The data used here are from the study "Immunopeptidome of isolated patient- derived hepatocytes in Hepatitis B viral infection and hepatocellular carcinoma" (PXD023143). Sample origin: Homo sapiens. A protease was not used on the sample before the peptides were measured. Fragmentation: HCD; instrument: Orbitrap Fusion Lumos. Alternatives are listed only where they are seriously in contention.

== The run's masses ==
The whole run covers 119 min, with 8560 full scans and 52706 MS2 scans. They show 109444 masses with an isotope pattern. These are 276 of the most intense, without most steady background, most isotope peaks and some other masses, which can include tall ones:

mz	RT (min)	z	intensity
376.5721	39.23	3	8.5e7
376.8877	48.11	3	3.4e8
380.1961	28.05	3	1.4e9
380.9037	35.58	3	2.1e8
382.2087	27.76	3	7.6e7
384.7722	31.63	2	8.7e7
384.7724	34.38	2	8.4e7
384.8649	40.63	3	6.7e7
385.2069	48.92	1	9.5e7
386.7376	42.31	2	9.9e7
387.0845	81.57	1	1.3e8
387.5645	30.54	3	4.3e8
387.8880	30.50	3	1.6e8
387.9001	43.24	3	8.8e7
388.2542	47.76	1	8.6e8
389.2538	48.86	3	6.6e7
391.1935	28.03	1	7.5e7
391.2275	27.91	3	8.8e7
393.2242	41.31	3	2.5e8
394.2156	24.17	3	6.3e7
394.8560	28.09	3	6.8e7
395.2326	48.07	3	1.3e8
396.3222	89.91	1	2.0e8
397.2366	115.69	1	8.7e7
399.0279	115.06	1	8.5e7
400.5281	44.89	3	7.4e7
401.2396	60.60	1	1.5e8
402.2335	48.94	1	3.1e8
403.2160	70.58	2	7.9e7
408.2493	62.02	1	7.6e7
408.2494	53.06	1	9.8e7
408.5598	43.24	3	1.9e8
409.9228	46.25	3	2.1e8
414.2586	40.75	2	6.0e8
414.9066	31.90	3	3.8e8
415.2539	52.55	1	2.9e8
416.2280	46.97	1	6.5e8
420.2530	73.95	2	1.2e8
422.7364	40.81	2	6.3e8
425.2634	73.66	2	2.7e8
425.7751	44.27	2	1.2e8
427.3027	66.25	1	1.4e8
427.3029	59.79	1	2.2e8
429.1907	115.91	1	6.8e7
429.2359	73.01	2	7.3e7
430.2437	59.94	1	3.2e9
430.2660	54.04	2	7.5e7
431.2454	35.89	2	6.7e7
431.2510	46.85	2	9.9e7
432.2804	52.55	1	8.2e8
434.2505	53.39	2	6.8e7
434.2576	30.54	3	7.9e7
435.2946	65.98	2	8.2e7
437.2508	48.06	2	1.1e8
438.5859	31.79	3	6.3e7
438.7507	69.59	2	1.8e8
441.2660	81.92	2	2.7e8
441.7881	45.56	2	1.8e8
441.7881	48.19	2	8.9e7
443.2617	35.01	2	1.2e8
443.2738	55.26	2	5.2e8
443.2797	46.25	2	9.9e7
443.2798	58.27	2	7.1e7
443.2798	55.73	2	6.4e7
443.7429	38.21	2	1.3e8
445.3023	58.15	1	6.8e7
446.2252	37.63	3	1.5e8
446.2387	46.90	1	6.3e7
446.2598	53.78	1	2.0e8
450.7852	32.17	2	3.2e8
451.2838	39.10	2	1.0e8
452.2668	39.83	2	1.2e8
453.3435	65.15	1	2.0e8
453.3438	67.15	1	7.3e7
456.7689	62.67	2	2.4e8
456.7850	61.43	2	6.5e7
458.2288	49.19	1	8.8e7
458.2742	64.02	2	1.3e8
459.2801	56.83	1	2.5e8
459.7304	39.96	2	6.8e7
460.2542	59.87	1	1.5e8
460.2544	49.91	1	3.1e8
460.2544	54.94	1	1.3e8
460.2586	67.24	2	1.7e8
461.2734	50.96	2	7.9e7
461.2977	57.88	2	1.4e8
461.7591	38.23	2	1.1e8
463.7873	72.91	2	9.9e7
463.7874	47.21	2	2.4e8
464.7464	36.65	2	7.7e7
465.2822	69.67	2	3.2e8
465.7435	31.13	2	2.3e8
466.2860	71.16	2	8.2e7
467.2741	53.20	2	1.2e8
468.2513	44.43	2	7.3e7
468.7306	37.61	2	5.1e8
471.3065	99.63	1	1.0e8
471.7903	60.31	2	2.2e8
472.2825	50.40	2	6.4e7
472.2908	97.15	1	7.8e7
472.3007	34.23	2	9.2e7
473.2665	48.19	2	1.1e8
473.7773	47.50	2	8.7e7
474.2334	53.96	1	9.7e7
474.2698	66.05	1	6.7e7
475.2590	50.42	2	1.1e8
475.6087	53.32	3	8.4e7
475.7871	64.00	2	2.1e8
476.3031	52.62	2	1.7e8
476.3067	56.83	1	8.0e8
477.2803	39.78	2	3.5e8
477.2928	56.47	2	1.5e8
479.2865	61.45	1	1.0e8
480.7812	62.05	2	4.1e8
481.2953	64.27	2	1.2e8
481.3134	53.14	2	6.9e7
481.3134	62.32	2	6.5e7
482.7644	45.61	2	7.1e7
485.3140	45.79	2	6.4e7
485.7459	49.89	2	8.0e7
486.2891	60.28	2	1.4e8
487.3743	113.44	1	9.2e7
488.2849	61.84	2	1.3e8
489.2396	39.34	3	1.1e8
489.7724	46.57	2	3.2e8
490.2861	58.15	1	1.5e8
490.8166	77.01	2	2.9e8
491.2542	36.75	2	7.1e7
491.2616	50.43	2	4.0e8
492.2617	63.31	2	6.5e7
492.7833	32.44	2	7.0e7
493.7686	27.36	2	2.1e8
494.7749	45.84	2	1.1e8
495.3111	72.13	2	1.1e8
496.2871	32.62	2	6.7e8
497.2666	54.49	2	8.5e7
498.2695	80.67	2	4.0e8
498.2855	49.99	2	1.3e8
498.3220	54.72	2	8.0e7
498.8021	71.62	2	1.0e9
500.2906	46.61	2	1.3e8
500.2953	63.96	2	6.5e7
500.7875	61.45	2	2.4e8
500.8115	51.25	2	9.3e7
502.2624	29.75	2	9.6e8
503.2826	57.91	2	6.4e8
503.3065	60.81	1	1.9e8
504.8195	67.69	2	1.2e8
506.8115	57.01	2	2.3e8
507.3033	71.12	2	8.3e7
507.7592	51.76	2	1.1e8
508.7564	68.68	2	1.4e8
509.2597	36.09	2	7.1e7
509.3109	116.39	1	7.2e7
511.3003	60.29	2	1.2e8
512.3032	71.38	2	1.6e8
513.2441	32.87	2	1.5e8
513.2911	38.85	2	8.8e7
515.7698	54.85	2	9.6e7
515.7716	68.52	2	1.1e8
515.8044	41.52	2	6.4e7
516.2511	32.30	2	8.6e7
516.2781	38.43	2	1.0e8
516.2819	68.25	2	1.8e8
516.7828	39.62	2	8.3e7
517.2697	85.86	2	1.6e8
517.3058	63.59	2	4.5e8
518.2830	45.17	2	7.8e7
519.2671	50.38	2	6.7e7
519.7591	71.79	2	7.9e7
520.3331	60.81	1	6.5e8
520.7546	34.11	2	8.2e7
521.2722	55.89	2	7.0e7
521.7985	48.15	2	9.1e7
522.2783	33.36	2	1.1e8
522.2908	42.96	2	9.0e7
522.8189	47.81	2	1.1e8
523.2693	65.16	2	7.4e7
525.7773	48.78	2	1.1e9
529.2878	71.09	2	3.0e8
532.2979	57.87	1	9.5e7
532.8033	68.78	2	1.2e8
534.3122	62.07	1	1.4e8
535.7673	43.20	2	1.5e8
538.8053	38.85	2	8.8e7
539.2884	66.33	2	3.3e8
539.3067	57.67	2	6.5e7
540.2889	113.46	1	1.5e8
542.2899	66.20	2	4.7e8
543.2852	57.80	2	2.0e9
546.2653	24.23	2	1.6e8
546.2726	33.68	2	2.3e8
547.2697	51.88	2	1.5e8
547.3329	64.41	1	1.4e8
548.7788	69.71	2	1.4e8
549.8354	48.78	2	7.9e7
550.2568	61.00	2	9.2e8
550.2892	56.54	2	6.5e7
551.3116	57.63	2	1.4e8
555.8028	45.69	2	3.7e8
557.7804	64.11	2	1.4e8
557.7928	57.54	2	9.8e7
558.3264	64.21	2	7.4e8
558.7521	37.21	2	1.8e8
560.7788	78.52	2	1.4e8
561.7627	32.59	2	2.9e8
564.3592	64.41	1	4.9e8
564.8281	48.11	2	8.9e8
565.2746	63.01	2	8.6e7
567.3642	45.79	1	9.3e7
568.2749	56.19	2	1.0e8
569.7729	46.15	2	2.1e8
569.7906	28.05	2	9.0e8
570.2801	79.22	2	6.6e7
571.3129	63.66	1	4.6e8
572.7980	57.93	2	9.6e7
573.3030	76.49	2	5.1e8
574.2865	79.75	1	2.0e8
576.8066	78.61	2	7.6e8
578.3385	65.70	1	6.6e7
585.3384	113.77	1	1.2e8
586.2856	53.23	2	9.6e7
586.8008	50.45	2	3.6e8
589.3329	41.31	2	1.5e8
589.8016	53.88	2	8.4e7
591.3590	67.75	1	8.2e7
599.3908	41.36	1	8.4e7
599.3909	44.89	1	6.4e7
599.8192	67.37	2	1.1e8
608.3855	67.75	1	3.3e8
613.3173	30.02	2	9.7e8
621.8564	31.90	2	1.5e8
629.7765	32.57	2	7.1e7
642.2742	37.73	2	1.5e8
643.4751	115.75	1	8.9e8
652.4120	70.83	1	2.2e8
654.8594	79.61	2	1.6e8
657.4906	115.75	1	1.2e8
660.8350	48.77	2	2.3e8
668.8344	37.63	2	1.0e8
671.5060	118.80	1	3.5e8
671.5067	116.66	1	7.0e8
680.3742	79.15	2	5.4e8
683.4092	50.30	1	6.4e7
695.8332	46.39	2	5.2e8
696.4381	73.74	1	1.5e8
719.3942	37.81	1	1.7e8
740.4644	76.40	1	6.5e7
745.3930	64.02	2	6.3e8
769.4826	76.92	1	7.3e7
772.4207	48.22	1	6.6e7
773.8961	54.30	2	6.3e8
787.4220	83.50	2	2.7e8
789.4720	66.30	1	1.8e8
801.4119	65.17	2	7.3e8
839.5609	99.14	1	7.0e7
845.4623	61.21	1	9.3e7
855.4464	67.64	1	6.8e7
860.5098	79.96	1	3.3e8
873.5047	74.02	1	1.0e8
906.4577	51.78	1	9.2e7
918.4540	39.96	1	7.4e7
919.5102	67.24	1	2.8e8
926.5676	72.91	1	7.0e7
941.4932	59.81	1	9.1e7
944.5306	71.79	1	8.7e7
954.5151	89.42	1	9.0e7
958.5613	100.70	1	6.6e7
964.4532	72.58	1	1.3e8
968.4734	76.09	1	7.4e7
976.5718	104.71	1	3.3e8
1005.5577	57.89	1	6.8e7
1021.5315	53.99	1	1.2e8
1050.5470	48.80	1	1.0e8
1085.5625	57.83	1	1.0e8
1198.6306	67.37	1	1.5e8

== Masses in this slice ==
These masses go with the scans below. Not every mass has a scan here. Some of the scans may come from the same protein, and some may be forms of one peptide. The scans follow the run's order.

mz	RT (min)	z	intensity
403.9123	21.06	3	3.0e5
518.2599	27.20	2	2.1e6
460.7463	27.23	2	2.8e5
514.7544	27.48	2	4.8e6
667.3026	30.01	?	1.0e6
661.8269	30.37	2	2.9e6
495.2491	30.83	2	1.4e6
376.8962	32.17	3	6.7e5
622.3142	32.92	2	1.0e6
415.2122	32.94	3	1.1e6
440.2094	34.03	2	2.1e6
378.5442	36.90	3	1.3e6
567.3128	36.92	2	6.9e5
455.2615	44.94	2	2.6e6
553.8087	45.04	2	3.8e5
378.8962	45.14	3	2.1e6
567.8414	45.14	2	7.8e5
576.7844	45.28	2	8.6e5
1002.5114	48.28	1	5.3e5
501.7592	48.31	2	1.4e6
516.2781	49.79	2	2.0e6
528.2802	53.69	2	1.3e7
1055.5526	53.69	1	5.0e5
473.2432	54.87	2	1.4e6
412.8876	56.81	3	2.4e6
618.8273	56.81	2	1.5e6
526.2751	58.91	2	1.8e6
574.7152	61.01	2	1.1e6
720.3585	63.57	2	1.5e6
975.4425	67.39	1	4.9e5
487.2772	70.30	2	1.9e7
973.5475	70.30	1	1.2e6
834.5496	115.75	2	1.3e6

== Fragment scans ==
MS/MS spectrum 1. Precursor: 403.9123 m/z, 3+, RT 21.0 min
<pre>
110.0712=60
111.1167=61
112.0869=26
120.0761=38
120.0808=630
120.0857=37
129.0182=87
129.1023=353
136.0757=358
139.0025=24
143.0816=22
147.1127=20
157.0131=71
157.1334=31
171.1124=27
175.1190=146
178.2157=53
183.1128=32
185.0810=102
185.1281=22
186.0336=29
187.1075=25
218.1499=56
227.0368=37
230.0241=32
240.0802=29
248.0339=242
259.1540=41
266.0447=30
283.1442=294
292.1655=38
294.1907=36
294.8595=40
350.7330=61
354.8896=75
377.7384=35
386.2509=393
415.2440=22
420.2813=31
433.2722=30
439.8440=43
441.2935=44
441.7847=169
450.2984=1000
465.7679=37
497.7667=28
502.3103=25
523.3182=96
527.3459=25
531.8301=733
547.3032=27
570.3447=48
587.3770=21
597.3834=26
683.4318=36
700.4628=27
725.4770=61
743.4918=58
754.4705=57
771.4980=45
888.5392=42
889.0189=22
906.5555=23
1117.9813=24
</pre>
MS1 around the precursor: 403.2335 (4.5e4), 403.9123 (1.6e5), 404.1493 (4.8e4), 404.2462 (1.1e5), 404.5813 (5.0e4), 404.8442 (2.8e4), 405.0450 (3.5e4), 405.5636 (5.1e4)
Peak identities: 175.1190 [y1+], 587.3770 [y4+], 294.1907 [y4++], 700.4628 [y5+], 350.7330 [y5++], 771.4980 [y6+], 386.2509 [y6++], 450.2984 [y7++], 531.8301 [y8++], 354.8896 [y8+++], 570.3447 [y4-NH3+], 683.4318 [y5-NH3+], 754.4705 [y6-NH3+], 377.7384 [y6-NH3++], 441.7847 [y7-NH3++], 523.3182 [y8-NH3++], 283.1442 [a2+], 157.1334 [internal-AI-CO], 185.1281 [internal-AI], 292.1655 [internal-YK], 112.0869 [immonium R-NH3], 120.0808 [immonium F], 136.0757 [immonium Y]
Best candidate: FYKAIQKRR - 99%

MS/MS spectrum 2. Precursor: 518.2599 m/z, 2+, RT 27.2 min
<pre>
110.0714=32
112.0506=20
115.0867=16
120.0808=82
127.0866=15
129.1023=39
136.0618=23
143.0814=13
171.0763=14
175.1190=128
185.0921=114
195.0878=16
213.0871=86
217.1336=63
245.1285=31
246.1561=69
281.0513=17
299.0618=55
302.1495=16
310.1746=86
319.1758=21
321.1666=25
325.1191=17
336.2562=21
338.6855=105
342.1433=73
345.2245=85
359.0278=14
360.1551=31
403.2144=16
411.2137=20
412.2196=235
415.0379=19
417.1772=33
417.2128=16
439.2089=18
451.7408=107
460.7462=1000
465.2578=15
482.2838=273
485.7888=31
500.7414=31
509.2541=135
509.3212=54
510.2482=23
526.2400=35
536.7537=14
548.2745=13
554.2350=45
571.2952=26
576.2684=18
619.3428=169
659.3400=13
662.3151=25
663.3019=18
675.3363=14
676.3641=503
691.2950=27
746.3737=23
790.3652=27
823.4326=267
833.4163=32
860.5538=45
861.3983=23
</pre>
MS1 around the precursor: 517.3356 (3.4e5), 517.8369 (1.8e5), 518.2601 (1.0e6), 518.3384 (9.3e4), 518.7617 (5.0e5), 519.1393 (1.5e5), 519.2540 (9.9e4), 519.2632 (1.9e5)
Peak identities: 175.1190 [y1+], 246.1561 [y2+], 345.2245 [y3+], 482.2838 [y4+], 619.3428 [y5+], 310.1746 [y5++], 676.3641 [y6+], 338.6855 [y6++], 823.4326 [y7+], 412.2196 [y7++], 460.7462 [y8++], 213.0871 [b2+], 360.1551 [b3+], 417.1772 [b4+], 554.2350 [b5+], 691.2950 [b6+], 790.3652 [b7+], 861.3983 [b8+], 465.2578 [y4-NH3+], 659.3400 [y6-NH3+], 342.1433 [b3-H2O+], 185.0921 [a2+], 526.2400 [a5+], 663.3019 [a6+], 509.2541 [precursor-H2O++], 195.0878 [internal-GH], 217.1336 [internal-PF-CO], 245.1285 [internal-PF], 302.1495 [internal-PFG], 439.2089 [internal-PFGH], 576.2684 [internal-PFGHH], 675.3363 [internal-PFGHHV], 110.0714 [immonium H], 120.0808 [immonium F]
Best candidate: DPFGHHVAR - 99%

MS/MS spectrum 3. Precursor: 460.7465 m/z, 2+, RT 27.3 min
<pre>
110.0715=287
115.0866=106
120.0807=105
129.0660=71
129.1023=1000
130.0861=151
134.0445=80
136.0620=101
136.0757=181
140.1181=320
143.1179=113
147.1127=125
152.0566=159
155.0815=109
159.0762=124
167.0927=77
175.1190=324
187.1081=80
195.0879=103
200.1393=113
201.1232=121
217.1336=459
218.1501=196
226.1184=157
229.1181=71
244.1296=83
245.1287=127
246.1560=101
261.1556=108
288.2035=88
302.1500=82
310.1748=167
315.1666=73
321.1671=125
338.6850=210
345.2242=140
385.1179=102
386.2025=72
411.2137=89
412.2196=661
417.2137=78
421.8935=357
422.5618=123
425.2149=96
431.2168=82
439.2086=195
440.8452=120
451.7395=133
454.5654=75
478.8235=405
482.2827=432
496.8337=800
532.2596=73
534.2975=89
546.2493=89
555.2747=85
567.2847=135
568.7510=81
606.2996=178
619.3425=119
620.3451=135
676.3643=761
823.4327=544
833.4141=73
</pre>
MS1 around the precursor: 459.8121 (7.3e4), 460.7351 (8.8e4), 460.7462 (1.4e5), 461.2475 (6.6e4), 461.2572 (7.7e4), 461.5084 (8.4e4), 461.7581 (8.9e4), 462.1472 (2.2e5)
Compared with scan 2, this peptide measures about 115.03 Da lighter. Recurring here: that scan's y3+, y4+, y5+, y5++, y6+, y6++, y7+ and y7++. Shifted by that mass: scan 2's b3+ to 245.1287 (b2+ here), b4+ to 302.1500 (b3+ here), b5+ to 439.2086 (b4+ here).
Peak identities: 175.1190 [y1+], 246.1560 [y2+], 345.2242 [y3+], 482.2827 [y4+], 619.3425 [y5+], 310.1748 [y5++], 676.3643 [y6+], 338.6850 [y6++], 823.4327 [y7+], 412.2196 [y7++], 245.1287 [b2+], 302.1500 [b3+], 439.2086 [b4+], 217.1336 [a2+], 411.2137 [a4+], 451.7395 [precursor-H2O++], 431.2168 [internal-GHHV], 110.0715 [immonium H], 120.0807 [immonium F]
Best candidate: PFGHHVAR - 99%

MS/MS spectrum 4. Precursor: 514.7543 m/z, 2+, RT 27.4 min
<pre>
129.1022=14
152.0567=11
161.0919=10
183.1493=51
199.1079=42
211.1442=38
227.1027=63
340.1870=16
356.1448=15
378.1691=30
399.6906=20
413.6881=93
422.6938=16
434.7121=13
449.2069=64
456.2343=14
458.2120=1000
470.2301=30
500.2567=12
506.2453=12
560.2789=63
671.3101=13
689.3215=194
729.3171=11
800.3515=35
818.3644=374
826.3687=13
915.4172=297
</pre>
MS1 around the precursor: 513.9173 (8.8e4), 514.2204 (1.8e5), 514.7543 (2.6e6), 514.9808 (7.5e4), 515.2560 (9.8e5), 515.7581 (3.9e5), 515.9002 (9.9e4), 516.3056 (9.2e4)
Peak identities: 161.0919 [y2+], 560.2789 [y5+], 689.3215 [y6+], 818.3644 [y7+], 915.4172 [y8+], 458.2120 [y8++], 211.1442 [b2+], 340.1870 [b3+], 434.7121 [b7++], 470.2301 [b8++], 671.3101 [y6-H2O+], 800.3515 [y7-H2O+], 449.2069 [y8-H2O++], 183.1493 [a2+], 506.2453 [precursor-NH3++], 199.1079 [internal-PE-CO], 227.1027 [internal-PE], 356.1448 [internal-PEE]
Best candidate: LPEENREAA - 98%

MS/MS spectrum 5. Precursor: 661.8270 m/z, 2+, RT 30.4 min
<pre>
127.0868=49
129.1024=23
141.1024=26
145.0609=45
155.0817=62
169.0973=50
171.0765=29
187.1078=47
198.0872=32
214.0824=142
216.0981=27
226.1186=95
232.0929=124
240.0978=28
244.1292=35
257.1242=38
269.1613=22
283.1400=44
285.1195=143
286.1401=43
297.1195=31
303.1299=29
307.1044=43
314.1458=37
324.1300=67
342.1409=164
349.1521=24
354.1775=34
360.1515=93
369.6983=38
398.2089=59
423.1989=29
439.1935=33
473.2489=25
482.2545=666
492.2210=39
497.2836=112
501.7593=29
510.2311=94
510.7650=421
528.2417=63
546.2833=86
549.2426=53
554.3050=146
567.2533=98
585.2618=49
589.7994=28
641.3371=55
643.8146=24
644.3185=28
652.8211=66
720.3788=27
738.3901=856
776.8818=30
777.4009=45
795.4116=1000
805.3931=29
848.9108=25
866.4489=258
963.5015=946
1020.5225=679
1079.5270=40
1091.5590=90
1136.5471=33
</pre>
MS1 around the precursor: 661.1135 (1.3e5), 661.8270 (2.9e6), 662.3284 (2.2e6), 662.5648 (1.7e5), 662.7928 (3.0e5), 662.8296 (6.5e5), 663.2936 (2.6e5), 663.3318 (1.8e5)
Peak identities: 641.3371 [y7+], 738.3901 [y8+], 369.6983 [y8++], 795.4116 [y9+], 398.2089 [y9++], 866.4489 [y10+], 963.5015 [y11+], 482.2545 [y11++], 1020.5225 [y12+], 510.7650 [y12++], 589.7994 [y14++], 145.0609 [b2+], 216.0981 [b3+], 303.1299 [b4+], 360.1515 [b5+], 528.2417 [b7+], 585.2618 [b8+], 720.3788 [y8-H2O+], 777.4009 [y9-H2O+], 473.2489 [y11-H2O++], 501.7593 [y12-H2O++], 198.0872 [b3-H2O+], 285.1195 [b4-H2O+], 342.1409 [b5-H2O+], 439.1935 [b6-H2O+], 510.2311 [b7-H2O+], 567.2533 [b8-H2O+], 652.8211 [precursor-H2O++], 127.0868 [internal-GP-CO], 141.1024 [internal-PA-CO], 155.0817 [internal-GP], 169.0973 [internal-PA], 226.1186 [internal-GPA], 283.1400 [internal-GPAG]
Best candidate: SGASGPAGPRGPPGSA - 98%

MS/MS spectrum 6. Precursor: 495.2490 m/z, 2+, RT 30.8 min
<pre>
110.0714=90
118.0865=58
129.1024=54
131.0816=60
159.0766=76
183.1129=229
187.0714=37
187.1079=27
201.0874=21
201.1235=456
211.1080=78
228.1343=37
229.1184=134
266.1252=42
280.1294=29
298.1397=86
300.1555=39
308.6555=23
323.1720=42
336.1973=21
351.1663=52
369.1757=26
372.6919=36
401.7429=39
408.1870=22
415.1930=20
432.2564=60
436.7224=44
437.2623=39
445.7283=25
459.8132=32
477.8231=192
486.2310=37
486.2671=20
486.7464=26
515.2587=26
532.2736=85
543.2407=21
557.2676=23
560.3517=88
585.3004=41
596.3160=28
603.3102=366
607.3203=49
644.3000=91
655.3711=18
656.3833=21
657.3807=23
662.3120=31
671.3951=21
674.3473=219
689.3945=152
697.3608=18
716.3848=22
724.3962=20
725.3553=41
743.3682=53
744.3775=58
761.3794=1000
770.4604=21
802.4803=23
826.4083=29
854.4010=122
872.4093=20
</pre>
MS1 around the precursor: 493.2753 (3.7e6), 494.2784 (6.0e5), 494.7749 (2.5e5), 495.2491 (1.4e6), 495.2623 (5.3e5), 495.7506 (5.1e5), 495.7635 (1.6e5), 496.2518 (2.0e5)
Peak identities: 118.0865 [y1+], 532.2736 [y4+], 603.3102 [y5+], 674.3473 [y6+], 761.3794 [y7+], 229.1184 [b2+], 743.3682 [b7+], 872.4093 [b8+], 585.3004 [y5-H2O+], 211.1080 [b2-H2O+], 298.1397 [b3-H2O+], 369.1757 [b4-H2O+], 596.3160 [b6-H2O+], 725.3553 [b7-H2O+], 854.4010 [b8-H2O+], 201.1235 [a2+], 131.0816 [internal-SA-CO], 159.0766 [internal-SA], 187.1079 [internal-VS], 415.1930 [internal-REE], 486.2310 [internal-AREE]
Best candidate: EVSAAREEV - 99%
Probable second peptide in the scan: DAIEKAVSR, 2+, precursor 494.78. Ions: 187.0714 [b2+], 300.1555 [b3+], 432.2564 [y4+], 560.3517 [y5+], 689.3945 [y6+], 802.4803 [y7+]

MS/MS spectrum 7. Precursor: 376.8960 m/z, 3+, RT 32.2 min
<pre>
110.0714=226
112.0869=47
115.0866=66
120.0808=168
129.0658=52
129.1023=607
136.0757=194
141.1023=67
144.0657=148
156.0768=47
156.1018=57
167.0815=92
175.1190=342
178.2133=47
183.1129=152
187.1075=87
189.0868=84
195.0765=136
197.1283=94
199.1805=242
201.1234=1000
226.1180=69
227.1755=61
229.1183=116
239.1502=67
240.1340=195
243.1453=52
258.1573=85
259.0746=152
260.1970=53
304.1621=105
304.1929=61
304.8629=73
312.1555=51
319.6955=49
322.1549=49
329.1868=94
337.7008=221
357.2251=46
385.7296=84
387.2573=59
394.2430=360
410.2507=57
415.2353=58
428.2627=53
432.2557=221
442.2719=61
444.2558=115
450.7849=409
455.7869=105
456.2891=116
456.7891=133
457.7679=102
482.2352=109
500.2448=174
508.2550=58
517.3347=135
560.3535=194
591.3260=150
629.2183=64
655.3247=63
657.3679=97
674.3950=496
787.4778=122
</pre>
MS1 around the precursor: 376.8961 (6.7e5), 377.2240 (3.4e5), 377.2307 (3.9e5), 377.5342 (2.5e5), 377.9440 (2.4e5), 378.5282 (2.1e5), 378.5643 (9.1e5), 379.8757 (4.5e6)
Peak identities: 175.1190 [y1+], 304.1621 [y2+], 432.2557 [y3+], 560.3535 [y4+], 674.3950 [y5+], 337.7008 [y5++], 787.4778 [y6+], 394.2430 [y6++], 450.7849 [y7++], 229.1183 [b2+], 657.3679 [y5-NH3+], 329.1868 [y5-NH3++], 385.7296 [y6-NH3++], 442.2719 [y7-NH3++], 201.1234 [a2+], 199.1805 [internal-LL-CO], 227.1755 [internal-LL], 243.1453 [internal-NK], 112.0869 [immonium R-NH3]
Best candidate: DLLLNKKER - 99%

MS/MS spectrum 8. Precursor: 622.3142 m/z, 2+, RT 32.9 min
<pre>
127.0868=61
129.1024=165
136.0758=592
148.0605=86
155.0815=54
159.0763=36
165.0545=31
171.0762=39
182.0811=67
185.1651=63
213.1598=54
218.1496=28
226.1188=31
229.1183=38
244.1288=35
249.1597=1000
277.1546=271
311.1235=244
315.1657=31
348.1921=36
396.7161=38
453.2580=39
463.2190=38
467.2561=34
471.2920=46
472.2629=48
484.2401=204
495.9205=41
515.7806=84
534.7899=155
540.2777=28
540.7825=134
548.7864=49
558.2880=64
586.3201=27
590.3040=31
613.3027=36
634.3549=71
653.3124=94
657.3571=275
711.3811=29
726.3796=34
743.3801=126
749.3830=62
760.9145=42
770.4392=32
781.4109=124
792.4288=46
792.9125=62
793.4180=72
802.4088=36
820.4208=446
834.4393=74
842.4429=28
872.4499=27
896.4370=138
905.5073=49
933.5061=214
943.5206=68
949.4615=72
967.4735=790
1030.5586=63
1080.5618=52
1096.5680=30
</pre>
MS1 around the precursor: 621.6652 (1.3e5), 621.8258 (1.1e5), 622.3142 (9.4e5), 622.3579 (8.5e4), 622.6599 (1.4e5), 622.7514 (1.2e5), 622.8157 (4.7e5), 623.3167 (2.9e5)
Peak identities: 148.0605 [y1+], 311.1235 [y2+], 653.3124 [y5+], 781.4109 [y6+], 896.4370 [y7+], 967.4735 [y8+], 484.2401 [y8++], 1080.5618 [y9+], 540.7825 [y9++], 277.1546 [b2+], 348.1921 [b3+], 463.2190 [b4+], 834.4393 [b7+], 933.5061 [b8+], 467.2561 [b8++], 1096.5680 [b9+], 548.7864 [b9++], 949.4615 [y8-H2O+], 540.2777 [b9-NH3++], 249.1597 [a2+], 905.5073 [a8+], 613.3027 [precursor-H2O++], 244.1288 [internal-DK], 315.1657 [internal-ADK], 471.2920 [internal-KKDV], 136.0758 [immonium Y]
Best candidate: YIADKKDVYE - 99%

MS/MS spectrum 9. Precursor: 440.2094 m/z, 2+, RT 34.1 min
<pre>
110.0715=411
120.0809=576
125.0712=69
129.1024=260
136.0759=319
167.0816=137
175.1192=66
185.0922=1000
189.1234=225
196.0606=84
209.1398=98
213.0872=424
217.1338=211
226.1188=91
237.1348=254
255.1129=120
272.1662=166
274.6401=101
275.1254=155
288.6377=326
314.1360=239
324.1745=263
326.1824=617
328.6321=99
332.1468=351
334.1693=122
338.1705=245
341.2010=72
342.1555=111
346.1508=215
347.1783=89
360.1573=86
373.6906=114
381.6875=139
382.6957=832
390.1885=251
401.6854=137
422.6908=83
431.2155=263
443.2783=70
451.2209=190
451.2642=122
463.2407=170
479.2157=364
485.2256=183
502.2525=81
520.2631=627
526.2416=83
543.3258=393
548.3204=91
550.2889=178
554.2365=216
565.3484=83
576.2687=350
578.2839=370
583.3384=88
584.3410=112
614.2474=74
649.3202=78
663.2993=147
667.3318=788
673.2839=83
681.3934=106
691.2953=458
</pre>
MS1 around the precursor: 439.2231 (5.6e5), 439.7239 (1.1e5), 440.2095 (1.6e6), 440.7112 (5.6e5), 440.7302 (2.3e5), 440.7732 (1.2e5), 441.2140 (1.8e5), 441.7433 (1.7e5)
Compared with scan 2, the neutral mass is about 156.10 Da lighter. Shared peaks include scan 2's b2+, b3+, b5+ and b6+. Moved by the same mass: that scan's y3+ to 189.1234 (y2+ here), y4+ to 326.1824 (y3+ here), y5+ to 463.2407 (y4+ here), y6+ to 520.2631 (y5+ here), y7+ to 667.3318 (y6+ here).
Peak identities: 189.1234 [y2+], 326.1824 [y3+], 463.2407 [y4+], 520.2631 [y5+], 667.3318 [y6+], 334.1693 [y6++], 382.6957 [y7++], 213.0872 [b2+], 360.1573 [b3+], 554.2365 [b5+], 691.2953 [b6+], 346.1508 [b6++], 673.2839 [b6-H2O+], 185.0922 [a2+], 526.2416 [a5+], 663.2993 [a6+], 209.1398 [internal-HV-CO], 237.1348 [internal-HV], 275.1254 [internal-HH], 332.1468 [internal-GHH], 342.1555 [internal-FGH], 431.2155 [internal-GHHV], 479.2157 [internal-FGHH], 576.2687 [internal-PFGHH], 110.0715 [immonium H], 120.0809 [immonium F]
Best candidate: DPFGHHVA - 99%

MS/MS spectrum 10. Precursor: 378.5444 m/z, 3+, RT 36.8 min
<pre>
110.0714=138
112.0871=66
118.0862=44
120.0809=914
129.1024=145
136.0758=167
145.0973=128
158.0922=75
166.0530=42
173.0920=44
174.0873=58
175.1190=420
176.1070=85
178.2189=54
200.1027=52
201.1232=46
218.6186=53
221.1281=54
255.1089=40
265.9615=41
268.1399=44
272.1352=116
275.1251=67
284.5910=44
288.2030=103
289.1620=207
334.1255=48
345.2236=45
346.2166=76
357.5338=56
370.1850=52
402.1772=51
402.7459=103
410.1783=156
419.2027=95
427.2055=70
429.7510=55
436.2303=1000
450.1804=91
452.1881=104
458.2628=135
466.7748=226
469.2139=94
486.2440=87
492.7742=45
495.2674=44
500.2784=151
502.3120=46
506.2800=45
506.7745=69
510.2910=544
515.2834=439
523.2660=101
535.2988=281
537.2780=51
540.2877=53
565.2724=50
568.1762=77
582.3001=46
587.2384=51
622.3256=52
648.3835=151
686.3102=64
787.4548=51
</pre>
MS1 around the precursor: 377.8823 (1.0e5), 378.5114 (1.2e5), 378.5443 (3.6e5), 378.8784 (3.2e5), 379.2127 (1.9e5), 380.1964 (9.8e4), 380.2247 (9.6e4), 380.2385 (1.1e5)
Peak identities: 175.1190 [y1+], 289.1620 [y2+], 436.2303 [y3+], 218.6186 [y3++], 535.2988 [y4+], 648.3835 [y5+], 402.7459 [y6++], 466.7748 [y7++], 510.2910 [y8++], 486.2440 [b4+], 158.0922 [y1-NH3+], 272.1352 [y2-NH3+], 419.2027 [y3-NH3+], 787.4548 [y6-NH3+], 458.2628 [y7-NH3++], 469.2139 [b4-NH3+], 582.3001 [b5-NH3+], 174.0873 [a2+], 112.0871 [immonium R-NH3], 120.0809 [immonium F]
Best candidate: NSQRLVFNR - 99%

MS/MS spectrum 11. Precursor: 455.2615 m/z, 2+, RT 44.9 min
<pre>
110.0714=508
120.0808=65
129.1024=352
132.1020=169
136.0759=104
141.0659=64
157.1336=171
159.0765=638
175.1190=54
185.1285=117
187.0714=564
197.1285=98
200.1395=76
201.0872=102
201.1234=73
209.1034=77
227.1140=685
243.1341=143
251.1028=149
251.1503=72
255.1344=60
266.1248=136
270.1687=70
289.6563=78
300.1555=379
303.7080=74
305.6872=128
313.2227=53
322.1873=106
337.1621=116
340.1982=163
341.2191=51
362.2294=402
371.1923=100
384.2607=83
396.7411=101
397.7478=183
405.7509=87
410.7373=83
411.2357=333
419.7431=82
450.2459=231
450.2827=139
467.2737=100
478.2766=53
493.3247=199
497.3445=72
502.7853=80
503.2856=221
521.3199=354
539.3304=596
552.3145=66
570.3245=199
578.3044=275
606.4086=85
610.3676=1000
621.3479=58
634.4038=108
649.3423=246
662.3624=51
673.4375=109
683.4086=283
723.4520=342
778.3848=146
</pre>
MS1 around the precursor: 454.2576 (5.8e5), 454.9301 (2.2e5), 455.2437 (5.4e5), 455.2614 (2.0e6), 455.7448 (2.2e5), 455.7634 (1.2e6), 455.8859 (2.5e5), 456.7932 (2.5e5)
Peak identities: 227.1140 [y2+], 340.1982 [y3+], 411.2357 [y4+], 539.3304 [y5+], 270.1687 [y5++], 610.3676 [y6+], 305.6872 [y6++], 723.4520 [y7+], 362.2294 [y7++], 397.7478 [y8++], 187.0714 [b2+], 300.1555 [b3+], 371.1923 [b4+], 570.3245 [b6+], 683.4086 [b7+], 410.7373 [b8++], 209.1034 [y2-H2O+], 322.1873 [y3-H2O+], 552.3145 [b6-H2O+], 159.0765 [a2+], 157.1336 [internal-AL-CO], 185.1285 [internal-AL], 200.1395 [internal-AK], 251.1503 [internal-LH], 313.2227 [internal-LAK], 384.2607 [internal-ALAK], 450.2827 [internal-KALH], 110.0714 [immonium H]
Best candidate: DALAKALHA - 99%

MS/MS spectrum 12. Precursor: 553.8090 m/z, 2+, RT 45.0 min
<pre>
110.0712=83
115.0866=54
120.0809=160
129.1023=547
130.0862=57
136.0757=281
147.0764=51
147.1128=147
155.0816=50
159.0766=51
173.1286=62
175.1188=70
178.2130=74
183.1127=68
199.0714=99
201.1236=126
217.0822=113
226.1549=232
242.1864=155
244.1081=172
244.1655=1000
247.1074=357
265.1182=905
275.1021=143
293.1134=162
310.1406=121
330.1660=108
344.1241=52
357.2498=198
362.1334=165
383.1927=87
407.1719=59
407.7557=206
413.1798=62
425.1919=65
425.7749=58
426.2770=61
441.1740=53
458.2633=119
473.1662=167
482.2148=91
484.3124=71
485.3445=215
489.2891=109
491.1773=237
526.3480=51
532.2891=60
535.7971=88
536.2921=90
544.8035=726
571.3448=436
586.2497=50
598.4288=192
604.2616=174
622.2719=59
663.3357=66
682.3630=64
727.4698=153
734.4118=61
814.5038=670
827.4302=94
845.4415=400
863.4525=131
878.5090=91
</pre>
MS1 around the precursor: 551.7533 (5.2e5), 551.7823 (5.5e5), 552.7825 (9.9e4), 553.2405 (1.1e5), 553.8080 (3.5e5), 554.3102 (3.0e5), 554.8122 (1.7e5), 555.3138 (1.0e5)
Peak identities: 147.1128 [y1+], 244.1655 [y2+], 357.2498 [y3+], 485.3445 [y4+], 598.4288 [y5+], 727.4698 [y6+], 814.5038 [y7+], 407.7557 [y7++], 489.2891 [y8++], 293.1134 [b2+], 622.2719 [b5+], 863.4525 [b7+], 129.1023 [y1-H2O+], 130.0862 [y1-NH3+], 226.1549 [y2-H2O+], 275.1021 [b2-H2O+], 362.1334 [b3-H2O+], 491.1773 [b4-H2O+], 604.2616 [b5-H2O+], 845.4415 [b7-H2O+], 265.1182 [a2+], 544.8035 [precursor-H2O++], 199.0714 [internal-SE-H2O], 217.0822 [internal-SE], 242.1864 [internal-IK], 330.1660 [internal-SEI], 458.2633 [internal-SEIK], 484.3124 [internal-EIKI], 136.0757 [immonium Y]
Best candidate: EYSEIKIPK - 99%

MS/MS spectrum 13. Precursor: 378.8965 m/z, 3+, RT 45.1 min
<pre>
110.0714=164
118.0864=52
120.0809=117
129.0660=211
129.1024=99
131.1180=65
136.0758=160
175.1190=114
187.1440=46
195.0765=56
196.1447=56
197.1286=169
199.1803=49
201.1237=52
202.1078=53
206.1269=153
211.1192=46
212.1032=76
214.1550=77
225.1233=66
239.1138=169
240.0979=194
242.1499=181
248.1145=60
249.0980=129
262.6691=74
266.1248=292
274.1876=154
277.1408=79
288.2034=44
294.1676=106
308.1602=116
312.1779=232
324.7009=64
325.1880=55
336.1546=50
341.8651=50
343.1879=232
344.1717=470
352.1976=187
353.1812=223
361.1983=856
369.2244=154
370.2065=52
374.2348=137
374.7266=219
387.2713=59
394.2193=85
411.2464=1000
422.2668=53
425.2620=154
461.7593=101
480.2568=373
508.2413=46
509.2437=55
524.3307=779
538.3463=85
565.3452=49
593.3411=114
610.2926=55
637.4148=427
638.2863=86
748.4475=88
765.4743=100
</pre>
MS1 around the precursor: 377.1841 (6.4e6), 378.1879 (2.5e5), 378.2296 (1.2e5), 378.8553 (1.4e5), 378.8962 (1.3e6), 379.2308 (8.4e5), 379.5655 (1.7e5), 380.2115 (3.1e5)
Peak identities: 118.0864 [y1+], 274.1876 [y2+], 411.2464 [y3+], 206.1269 [y3++], 524.3307 [y4+], 262.6691 [y4++], 637.4148 [y5+], 765.4743 [y6+], 370.2065 [b3+], 394.2193 [y3-NH3+], 748.4475 [y6-NH3+], 374.7266 [y6-NH3++], 239.1138 [b2-H2O+], 240.0979 [b2-NH3+], 352.1976 [b3-H2O+], 353.1812 [b3-NH3+], 480.2568 [b4-H2O+], 593.3411 [b5-H2O+], 214.1550 [internal-QL-CO], 242.1499 [internal-QL], 294.1676 [internal-HR], 110.0714 [immonium H]
Best candidate: QQLQIIHRV - 99%

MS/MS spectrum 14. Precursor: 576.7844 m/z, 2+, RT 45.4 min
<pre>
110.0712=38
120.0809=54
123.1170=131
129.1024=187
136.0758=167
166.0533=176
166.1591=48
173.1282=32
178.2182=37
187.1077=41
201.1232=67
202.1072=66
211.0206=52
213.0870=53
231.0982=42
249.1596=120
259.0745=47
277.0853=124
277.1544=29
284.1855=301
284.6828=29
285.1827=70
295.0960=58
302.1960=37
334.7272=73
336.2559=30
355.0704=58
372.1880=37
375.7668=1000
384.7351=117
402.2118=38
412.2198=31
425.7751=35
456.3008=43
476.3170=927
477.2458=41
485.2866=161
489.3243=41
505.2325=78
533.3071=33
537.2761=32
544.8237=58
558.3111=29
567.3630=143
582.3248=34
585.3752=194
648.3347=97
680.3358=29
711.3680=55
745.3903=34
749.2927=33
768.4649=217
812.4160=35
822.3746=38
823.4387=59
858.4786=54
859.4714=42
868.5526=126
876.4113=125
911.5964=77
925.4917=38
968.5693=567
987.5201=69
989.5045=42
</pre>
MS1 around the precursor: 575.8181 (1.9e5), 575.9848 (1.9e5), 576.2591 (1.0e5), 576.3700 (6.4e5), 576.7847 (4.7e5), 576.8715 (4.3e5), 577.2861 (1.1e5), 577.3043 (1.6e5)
Peak identities: 166.0533 [y1+], 295.0960 [y2+], 505.2325 [y4+], 876.4113 [y7+], 989.5045 [y8+], 277.1544 [b2+], 533.3071 [b4+], 648.3347 [b5+], 745.3903 [b6+], 858.4786 [b7+], 987.5201 [b8+], 231.0982 [y2-CH4SO+], 277.0853 [y2-H2O+], 812.4160 [y7-CH4SO+], 249.1596 [a2+], 136.0758 [immonium Y]
Best candidate: YLKQDPLEM(ox) - 99%

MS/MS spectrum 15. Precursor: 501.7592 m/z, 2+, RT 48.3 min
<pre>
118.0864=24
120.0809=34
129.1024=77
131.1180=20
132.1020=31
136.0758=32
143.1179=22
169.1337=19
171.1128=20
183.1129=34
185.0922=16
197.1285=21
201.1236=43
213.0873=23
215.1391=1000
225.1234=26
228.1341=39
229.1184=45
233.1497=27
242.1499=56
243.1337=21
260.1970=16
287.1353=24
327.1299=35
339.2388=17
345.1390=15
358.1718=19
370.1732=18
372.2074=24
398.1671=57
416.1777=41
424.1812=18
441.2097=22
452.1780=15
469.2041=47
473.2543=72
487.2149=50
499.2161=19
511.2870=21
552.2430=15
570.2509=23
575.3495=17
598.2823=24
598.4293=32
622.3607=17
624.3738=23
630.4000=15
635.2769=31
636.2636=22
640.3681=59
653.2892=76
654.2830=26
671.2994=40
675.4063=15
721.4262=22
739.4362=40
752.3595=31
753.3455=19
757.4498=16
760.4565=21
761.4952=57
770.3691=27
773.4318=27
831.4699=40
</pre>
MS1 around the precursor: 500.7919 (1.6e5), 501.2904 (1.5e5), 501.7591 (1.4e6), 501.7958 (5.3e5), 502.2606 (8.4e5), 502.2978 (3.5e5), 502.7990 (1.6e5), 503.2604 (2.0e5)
Peak identities: 118.0864 [y1+], 215.1391 [y2+], 345.1390 [b3+], 416.1777 [b4+], 487.2149 [b5+], 197.1285 [y2-H2O+], 640.3681 [y7-H2O+], 213.0873 [b2-H2O+], 327.1299 [b3-H2O+], 398.1671 [b4-H2O+], 469.2041 [b5-H2O+], 570.2509 [b6-H2O+], 671.2994 [b7-H2O+], 770.3691 [b8-H2O+], 183.1129 [internal-TV-H2O], 201.1236 [internal-TV], 287.1353 [internal-TNA], 358.1718 [internal-TNAA]
Best candidate: ETNAATTVPV - 99%

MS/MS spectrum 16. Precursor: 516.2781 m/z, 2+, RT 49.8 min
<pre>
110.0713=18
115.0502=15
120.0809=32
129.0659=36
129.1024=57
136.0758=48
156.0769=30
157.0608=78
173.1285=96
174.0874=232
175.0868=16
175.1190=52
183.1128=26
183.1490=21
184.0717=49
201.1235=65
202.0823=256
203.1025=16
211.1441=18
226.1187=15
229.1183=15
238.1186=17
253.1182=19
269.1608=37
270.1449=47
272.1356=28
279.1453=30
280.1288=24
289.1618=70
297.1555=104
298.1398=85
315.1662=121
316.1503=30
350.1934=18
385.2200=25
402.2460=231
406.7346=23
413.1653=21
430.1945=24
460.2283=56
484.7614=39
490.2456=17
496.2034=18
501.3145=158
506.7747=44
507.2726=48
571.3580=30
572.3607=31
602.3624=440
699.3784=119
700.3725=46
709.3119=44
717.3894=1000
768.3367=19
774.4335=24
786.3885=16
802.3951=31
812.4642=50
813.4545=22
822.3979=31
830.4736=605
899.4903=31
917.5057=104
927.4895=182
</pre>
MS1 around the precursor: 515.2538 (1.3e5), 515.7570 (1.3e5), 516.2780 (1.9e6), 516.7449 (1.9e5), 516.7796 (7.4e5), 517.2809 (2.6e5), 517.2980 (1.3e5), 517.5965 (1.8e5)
Peak identities: 175.1190 [y1+], 289.1618 [y2+], 402.2460 [y3+], 501.3145 [y4+], 602.3624 [y5+], 717.3894 [y6+], 830.4736 [y7+], 917.5057 [y8+], 202.0823 [b2+], 315.1662 [b3+], 430.1945 [b4+], 272.1356 [y2-NH3+], 385.2200 [y3-NH3+], 699.3784 [y6-H2O+], 350.1934 [y6-H2O++], 812.4642 [y7-H2O+], 813.4545 [y7-NH3+], 406.7346 [y7-H2O++], 899.4903 [y8-H2O+], 184.0717 [b2-H2O+], 297.1555 [b3-H2O+], 298.1398 [b3-NH3+], 413.1653 [b4-NH3+], 174.0874 [a2+], 507.2726 [precursor-H2O++], 173.1285 [internal-SL-CO], 183.1128 [internal-SL-H2O], 201.1235 [internal-SL], 229.1183 [internal-LD], 316.1503 [internal-SLD]
Best candidate: NSLDTVLNR - 99%

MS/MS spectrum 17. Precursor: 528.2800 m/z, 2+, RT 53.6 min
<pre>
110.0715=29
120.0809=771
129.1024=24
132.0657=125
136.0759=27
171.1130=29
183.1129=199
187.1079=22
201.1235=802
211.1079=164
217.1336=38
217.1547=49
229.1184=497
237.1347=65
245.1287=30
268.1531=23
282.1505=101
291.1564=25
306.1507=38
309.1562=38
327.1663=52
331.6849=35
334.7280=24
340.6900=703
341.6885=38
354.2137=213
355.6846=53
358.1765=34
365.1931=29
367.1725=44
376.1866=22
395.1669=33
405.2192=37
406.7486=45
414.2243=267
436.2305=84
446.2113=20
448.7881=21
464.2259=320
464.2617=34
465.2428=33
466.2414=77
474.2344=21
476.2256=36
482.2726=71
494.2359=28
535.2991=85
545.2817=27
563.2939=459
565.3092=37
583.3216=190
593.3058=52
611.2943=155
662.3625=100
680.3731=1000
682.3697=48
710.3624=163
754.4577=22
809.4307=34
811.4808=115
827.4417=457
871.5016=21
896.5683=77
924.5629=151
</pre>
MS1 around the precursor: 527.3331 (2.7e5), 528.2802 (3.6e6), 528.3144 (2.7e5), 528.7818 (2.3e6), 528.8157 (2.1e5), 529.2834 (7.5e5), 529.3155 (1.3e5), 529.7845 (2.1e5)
Peak identities: 217.1547 [y2+], 354.2137 [y3+], 482.2726 [y4+], 583.3216 [y5+], 680.3731 [y6+], 340.6900 [y6++], 827.4417 [y7+], 414.2243 [y7++], 229.1184 [b2+], 376.1866 [b3+], 464.2617 [y4-H2O+], 465.2428 [y4-NH3+], 565.3092 [y5-H2O+], 662.3625 [y6-H2O+], 331.6849 [y6-H2O++], 809.4307 [y7-H2O+], 405.2192 [y7-H2O++], 211.1079 [b2-H2O+], 358.1765 [b3-H2O+], 201.1235 [a2+], 217.1336 [internal-FP-CO], 237.1347 [internal-HV], 245.1287 [internal-FP], 309.1562 [internal-PTQ-H2O], 327.1663 [internal-PTQ], 365.1931 [internal-QHV], 367.1725 [internal-TQH], 464.2259 [internal-PTQH], 466.2414 [internal-TQHV], 474.2344 [internal-FPTQ], 563.2939 [internal-PTQHV], 110.0715 [immonium H], 120.0809 [immonium F]
Best candidate: EVFPTQHVV - 99%

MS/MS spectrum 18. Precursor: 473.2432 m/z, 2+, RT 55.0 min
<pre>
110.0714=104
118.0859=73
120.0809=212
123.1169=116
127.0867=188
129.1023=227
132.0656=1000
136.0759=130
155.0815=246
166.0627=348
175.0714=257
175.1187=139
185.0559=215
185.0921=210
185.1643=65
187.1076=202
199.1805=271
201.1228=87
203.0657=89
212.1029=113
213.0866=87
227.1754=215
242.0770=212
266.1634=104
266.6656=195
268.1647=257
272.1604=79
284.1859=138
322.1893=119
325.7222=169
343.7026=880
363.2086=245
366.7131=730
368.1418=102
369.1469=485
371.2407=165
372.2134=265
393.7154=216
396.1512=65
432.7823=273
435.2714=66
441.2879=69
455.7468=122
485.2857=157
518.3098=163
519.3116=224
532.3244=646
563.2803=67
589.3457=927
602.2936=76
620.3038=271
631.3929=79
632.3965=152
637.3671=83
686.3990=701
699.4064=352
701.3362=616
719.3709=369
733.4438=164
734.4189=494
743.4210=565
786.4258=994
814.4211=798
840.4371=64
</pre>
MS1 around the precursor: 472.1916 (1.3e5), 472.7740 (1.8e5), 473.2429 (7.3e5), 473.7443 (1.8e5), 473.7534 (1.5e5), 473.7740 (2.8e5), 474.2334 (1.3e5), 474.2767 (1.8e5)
Peak identities: 175.1187 [y1+], 322.1893 [y2+], 435.2714 [y3+], 532.3244 [y4+], 266.6656 [y4++], 589.3457 [y5+], 686.3990 [y6+], 343.7026 [y6++], 743.4210 [y7+], 372.2134 [y7++], 203.0657 [b2+], 185.0559 [b2-H2O+], 242.0770 [b3-H2O+], 396.1512 [b5-H2O+], 175.0714 [a2+], 212.1029 [internal-GPG], 268.1647 [internal-GPL], 120.0809 [immonium F]
Best candidate: DSGPGPLFR - 99%

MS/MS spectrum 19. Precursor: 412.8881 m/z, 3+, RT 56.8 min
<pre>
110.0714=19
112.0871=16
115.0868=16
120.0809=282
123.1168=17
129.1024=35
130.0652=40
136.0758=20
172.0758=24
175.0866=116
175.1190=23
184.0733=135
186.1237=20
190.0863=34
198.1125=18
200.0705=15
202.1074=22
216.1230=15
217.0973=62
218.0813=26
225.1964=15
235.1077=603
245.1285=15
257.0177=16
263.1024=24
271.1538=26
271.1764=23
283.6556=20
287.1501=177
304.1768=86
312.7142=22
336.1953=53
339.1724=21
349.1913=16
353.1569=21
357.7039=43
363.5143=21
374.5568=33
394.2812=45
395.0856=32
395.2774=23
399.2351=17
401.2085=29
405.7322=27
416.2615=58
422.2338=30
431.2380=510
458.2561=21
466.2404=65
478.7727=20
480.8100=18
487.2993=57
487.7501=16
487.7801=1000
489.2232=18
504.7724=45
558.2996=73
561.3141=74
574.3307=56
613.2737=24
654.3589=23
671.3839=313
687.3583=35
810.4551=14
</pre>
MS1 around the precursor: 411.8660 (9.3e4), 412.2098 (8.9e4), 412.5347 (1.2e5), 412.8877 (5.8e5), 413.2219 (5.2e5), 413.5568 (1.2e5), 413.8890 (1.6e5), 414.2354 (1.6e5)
Peak identities: 416.2615 [y3+], 487.2993 [y4+], 574.3307 [y5+], 671.3839 [y6+], 336.1953 [y6++], 487.7801 [y8++], 561.3141 [y9++], 263.1024 [b2+], 271.1764 [y2-NH3+], 399.2351 [y3-NH3+], 654.3589 [y6-NH3+], 810.4551 [y7-NH3+], 405.7322 [y7-NH3++], 478.7727 [y8-H2O++], 235.1077 [a2+], 304.1768 [internal-FR], 112.0871 [immonium R-NH3], 120.0809 [immonium F]
Best candidate: DFFRPSAQRL - 99%

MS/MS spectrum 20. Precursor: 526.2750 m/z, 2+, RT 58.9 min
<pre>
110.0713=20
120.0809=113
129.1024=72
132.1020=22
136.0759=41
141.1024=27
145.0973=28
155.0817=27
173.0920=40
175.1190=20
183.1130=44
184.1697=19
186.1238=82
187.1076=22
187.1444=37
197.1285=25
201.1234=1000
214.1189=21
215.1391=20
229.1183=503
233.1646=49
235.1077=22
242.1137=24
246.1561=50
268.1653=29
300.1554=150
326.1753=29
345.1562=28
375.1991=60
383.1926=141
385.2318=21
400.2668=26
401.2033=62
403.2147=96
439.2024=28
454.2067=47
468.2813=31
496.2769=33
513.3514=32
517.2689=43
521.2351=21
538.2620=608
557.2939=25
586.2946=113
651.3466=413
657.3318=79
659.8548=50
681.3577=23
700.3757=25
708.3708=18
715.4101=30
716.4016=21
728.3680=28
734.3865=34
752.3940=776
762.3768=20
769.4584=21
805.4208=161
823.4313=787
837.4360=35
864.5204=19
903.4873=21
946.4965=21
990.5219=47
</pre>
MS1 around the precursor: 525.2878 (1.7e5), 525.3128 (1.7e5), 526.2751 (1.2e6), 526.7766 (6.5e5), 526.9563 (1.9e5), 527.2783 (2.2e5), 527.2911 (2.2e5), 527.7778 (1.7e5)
Peak identities: 246.1561 [y2+], 375.1991 [y3+], 538.2620 [y4+], 651.3466 [y5+], 326.1753 [y5++], 752.3940 [y6+], 823.4313 [y7+], 229.1183 [b2+], 300.1554 [b3+], 401.2033 [b4+], 521.2351 [y4-NH3+], 734.3865 [y6-H2O+], 805.4208 [y7-H2O+], 403.2147 [y7-H2O++], 383.1926 [b4-H2O+], 496.2769 [b5-H2O+], 201.1234 [a2+], 517.2689 [precursor-H2O++], 145.0973 [internal-AT-CO], 155.0817 [internal-AT-H2O], 173.0920 [internal-AT], 187.1444 [internal-TI-CO], 197.1285 [internal-TI-H2O], 215.1391 [internal-TI], 136.0759 [immonium Y]
Best candidate: DLATIYERA - 99%

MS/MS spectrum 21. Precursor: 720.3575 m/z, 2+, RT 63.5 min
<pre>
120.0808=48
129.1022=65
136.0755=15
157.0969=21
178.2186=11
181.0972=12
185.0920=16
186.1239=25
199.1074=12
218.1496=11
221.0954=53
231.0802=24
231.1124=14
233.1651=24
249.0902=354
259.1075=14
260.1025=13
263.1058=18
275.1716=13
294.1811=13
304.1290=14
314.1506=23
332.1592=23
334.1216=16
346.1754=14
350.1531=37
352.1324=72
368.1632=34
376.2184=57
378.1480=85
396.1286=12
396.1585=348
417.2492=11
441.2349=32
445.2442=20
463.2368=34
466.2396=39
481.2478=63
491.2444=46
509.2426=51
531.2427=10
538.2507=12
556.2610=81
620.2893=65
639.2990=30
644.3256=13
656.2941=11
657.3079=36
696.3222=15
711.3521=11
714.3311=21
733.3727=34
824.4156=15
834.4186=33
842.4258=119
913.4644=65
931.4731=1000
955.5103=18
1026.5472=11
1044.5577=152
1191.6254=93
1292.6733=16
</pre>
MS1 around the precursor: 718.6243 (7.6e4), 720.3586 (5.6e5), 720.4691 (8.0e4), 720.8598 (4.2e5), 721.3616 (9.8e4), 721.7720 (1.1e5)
Peak identities: 218.1496 [y2+], 275.1716 [y3+], 376.2184 [y4+], 491.2444 [y5+], 620.2893 [y6+], 733.3727 [y7+], 834.4186 [y8+], 931.4731 [y9+], 466.2396 [y9++], 1044.5577 [y10+], 1191.6254 [y11+], 1292.6733 [y12+], 249.0902 [b2+], 396.1585 [b3+], 509.2426 [b4+], 913.4644 [y9-H2O+], 1026.5472 [y10-H2O+], 185.0920 [b2-CH4SO+], 231.0802 [b2-H2O+], 332.1592 [b3-CH4SO+], 378.1480 [b3-H2O+], 445.2442 [b4-CH4SO+], 221.0954 [a2+], 368.1632 [a3+], 481.2478 [a4+], 711.3521 [precursor-H2O++], 181.0972 [internal-PT-H2O], 186.1239 [internal-GK], 199.1074 [internal-PT], 441.2349 [internal-PTIE], 556.2610 [internal-PTIED], 657.3079 [internal-PTIEDT], 120.0808 [immonium F]
Best candidate: M(ox)TFIPTIEDTGKA - 99%

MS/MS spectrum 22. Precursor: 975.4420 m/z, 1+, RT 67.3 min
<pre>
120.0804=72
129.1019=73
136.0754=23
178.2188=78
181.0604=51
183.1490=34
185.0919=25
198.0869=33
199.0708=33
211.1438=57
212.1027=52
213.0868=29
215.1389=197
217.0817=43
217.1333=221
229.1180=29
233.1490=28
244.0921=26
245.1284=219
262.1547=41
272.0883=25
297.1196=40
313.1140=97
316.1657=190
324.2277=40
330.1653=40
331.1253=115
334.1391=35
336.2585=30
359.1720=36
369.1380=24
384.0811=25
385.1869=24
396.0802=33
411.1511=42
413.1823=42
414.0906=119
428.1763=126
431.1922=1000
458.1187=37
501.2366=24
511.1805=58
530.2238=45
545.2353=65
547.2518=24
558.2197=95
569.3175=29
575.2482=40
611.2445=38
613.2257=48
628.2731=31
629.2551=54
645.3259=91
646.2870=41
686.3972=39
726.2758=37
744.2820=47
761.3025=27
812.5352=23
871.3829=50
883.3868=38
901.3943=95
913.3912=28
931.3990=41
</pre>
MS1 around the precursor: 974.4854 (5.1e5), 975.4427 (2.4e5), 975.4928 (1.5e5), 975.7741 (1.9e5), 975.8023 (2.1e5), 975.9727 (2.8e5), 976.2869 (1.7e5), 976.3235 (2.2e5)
Peak identities: 215.1389 [y2+], 330.1653 [y3+], 645.3259 [y6+], 217.0817 [b2+], 331.1253 [b3+], 428.1763 [b4+], 575.2482 [b5+], 646.2870 [b6+], 761.3025 [b7+], 411.1511 [b4-NH3+], 558.2197 [b5-NH3+], 628.2731 [b6-H2O+], 629.2551 [b6-NH3+], 744.2820 [b7-NH3+], 547.2518 [a5+], 316.1657 [internal-PFA], 334.1391 [internal-FAD], 359.1720 [internal-NPF], 431.1922 [internal-PFAD], 120.0804 [immonium F]
Best candidate: DTNPFADPV - 99%

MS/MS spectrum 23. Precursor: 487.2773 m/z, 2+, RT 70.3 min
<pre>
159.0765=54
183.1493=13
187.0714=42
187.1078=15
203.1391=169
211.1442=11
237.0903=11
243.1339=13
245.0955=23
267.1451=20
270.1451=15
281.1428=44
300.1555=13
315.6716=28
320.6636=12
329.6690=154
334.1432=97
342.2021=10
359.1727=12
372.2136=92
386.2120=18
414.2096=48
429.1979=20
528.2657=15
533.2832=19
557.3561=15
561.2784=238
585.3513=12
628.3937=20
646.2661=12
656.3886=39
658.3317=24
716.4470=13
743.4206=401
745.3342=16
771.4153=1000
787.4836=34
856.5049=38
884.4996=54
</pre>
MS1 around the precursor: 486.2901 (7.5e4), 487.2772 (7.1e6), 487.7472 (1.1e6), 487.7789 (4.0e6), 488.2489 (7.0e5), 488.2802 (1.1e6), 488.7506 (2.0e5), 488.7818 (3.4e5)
Peak identities: 203.1391 [y2+], 716.4470 [y6+], 787.4836 [y7+], 187.0714 [b2+], 414.2096 [b4+], 561.2784 [b5+], 281.1428 [b5++], 658.3317 [b6+], 329.6690 [b6++], 771.4153 [b7+], 386.2120 [b7++], 884.4996 [b8+], 320.6636 [b6-H2O++], 159.0765 [a2+], 533.2832 [a5+], 743.4206 [a7+], 856.5049 [a8+], 183.1493 [internal-PI-CO], 211.1442 [internal-PI]
Best candidate: DAARFPIIA - 99%

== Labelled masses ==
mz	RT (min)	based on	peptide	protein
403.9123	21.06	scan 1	FYKAIQKRR	CYP51A1
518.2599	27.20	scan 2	DPFGHHVAR	NOP9
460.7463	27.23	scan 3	PFGHHVAR	NOP9
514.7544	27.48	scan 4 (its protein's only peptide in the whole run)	LPEENREAA	RAD21 (rests on one peptide)
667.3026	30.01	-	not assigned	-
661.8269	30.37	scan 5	SGASGPAGPRGPPGSA	COL1A1
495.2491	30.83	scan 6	EVSAAREEV	ATP6V1B2 (or a close relative)
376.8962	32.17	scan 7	DLLLNKKER	MYO1E
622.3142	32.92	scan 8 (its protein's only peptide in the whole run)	YIADKKDVYE	NDUFAB1 (rests on one peptide)
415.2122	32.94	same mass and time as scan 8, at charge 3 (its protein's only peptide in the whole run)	YIADKKDVYE	NDUFAB1 (rests on one peptide)
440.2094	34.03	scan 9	DPFGHHVA	NOP9
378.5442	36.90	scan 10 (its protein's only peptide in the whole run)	NSQRLVFNR	SERPINA5 (rests on one peptide)
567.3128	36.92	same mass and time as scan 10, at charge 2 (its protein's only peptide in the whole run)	NSQRLVFNR	SERPINA5 (rests on one peptide)
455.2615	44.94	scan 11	DALAKALHA	MYO1E
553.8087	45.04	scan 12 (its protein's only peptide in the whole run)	EYSEIKIPK	SIGLEC7 (rests on one peptide)
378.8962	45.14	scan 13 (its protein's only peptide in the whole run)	QQLQIIHRV	LSM10 (rests on one peptide)
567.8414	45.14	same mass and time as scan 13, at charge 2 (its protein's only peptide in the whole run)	QQLQIIHRV	LSM10 (rests on one peptide)
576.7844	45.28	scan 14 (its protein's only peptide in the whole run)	YLKQDPLEM(ox)	IL10RA (rests on one peptide)
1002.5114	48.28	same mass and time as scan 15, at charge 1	ETNAATTVPV	SCAMP2
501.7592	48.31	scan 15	ETNAATTVPV	SCAMP2
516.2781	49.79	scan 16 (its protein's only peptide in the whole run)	NSLDTVLNR	SPART (rests on one peptide)
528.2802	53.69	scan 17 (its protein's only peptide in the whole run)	EVFPTQHVV	GBA2 (rests on one peptide)
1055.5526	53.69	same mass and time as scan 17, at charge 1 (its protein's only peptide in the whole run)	EVFPTQHVV	GBA2 (rests on one peptide)
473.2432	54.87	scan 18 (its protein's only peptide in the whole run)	DSGPGPLFR	MMP19 (rests on one peptide)
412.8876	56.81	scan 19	DFFRPSAQRL	DDX50
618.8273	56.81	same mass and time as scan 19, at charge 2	DFFRPSAQRL	DDX50
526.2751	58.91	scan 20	DLATIYERA	ATP6V1B2 (or a close relative)
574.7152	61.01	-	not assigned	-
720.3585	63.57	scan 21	M(ox)TFIPTIEDTGKA	VCAM1
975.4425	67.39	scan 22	DTNPFADPV	SCAMP2
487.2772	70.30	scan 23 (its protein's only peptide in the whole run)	DAARFPIIA	HM13 (rests on one peptide)
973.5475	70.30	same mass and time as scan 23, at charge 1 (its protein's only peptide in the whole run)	DAARFPIIA	HM13 (rests on one peptide)
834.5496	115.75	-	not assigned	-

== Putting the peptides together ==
- Scans 2, 3 and 9: 3 peptides of Nucleolar protein 9 (NOP9, Q86U38). These scans cover residues 594-602 of its 636 residues.
- Scans 6 and 20: 2 peptides of V-type proton ATPase subunit B, brain isoform (ATP6V1B2, P21281). These scans cover residues 309-317 and 330-338 of its 511 residues. Each could also come from a close relative.
- Scans 7 and 11: 2 peptides of Unconventional myosin-Ie (MYO1E, Q12965). These scans cover residues 353-361 and 724-732 of its 1108 residues.
- Scans 15 and 22: 2 peptides of Secretory carrier-associated membrane protein 2 (SCAMP2, O15127). These scans cover residues 5-13 and 42-51 of its 329 residues.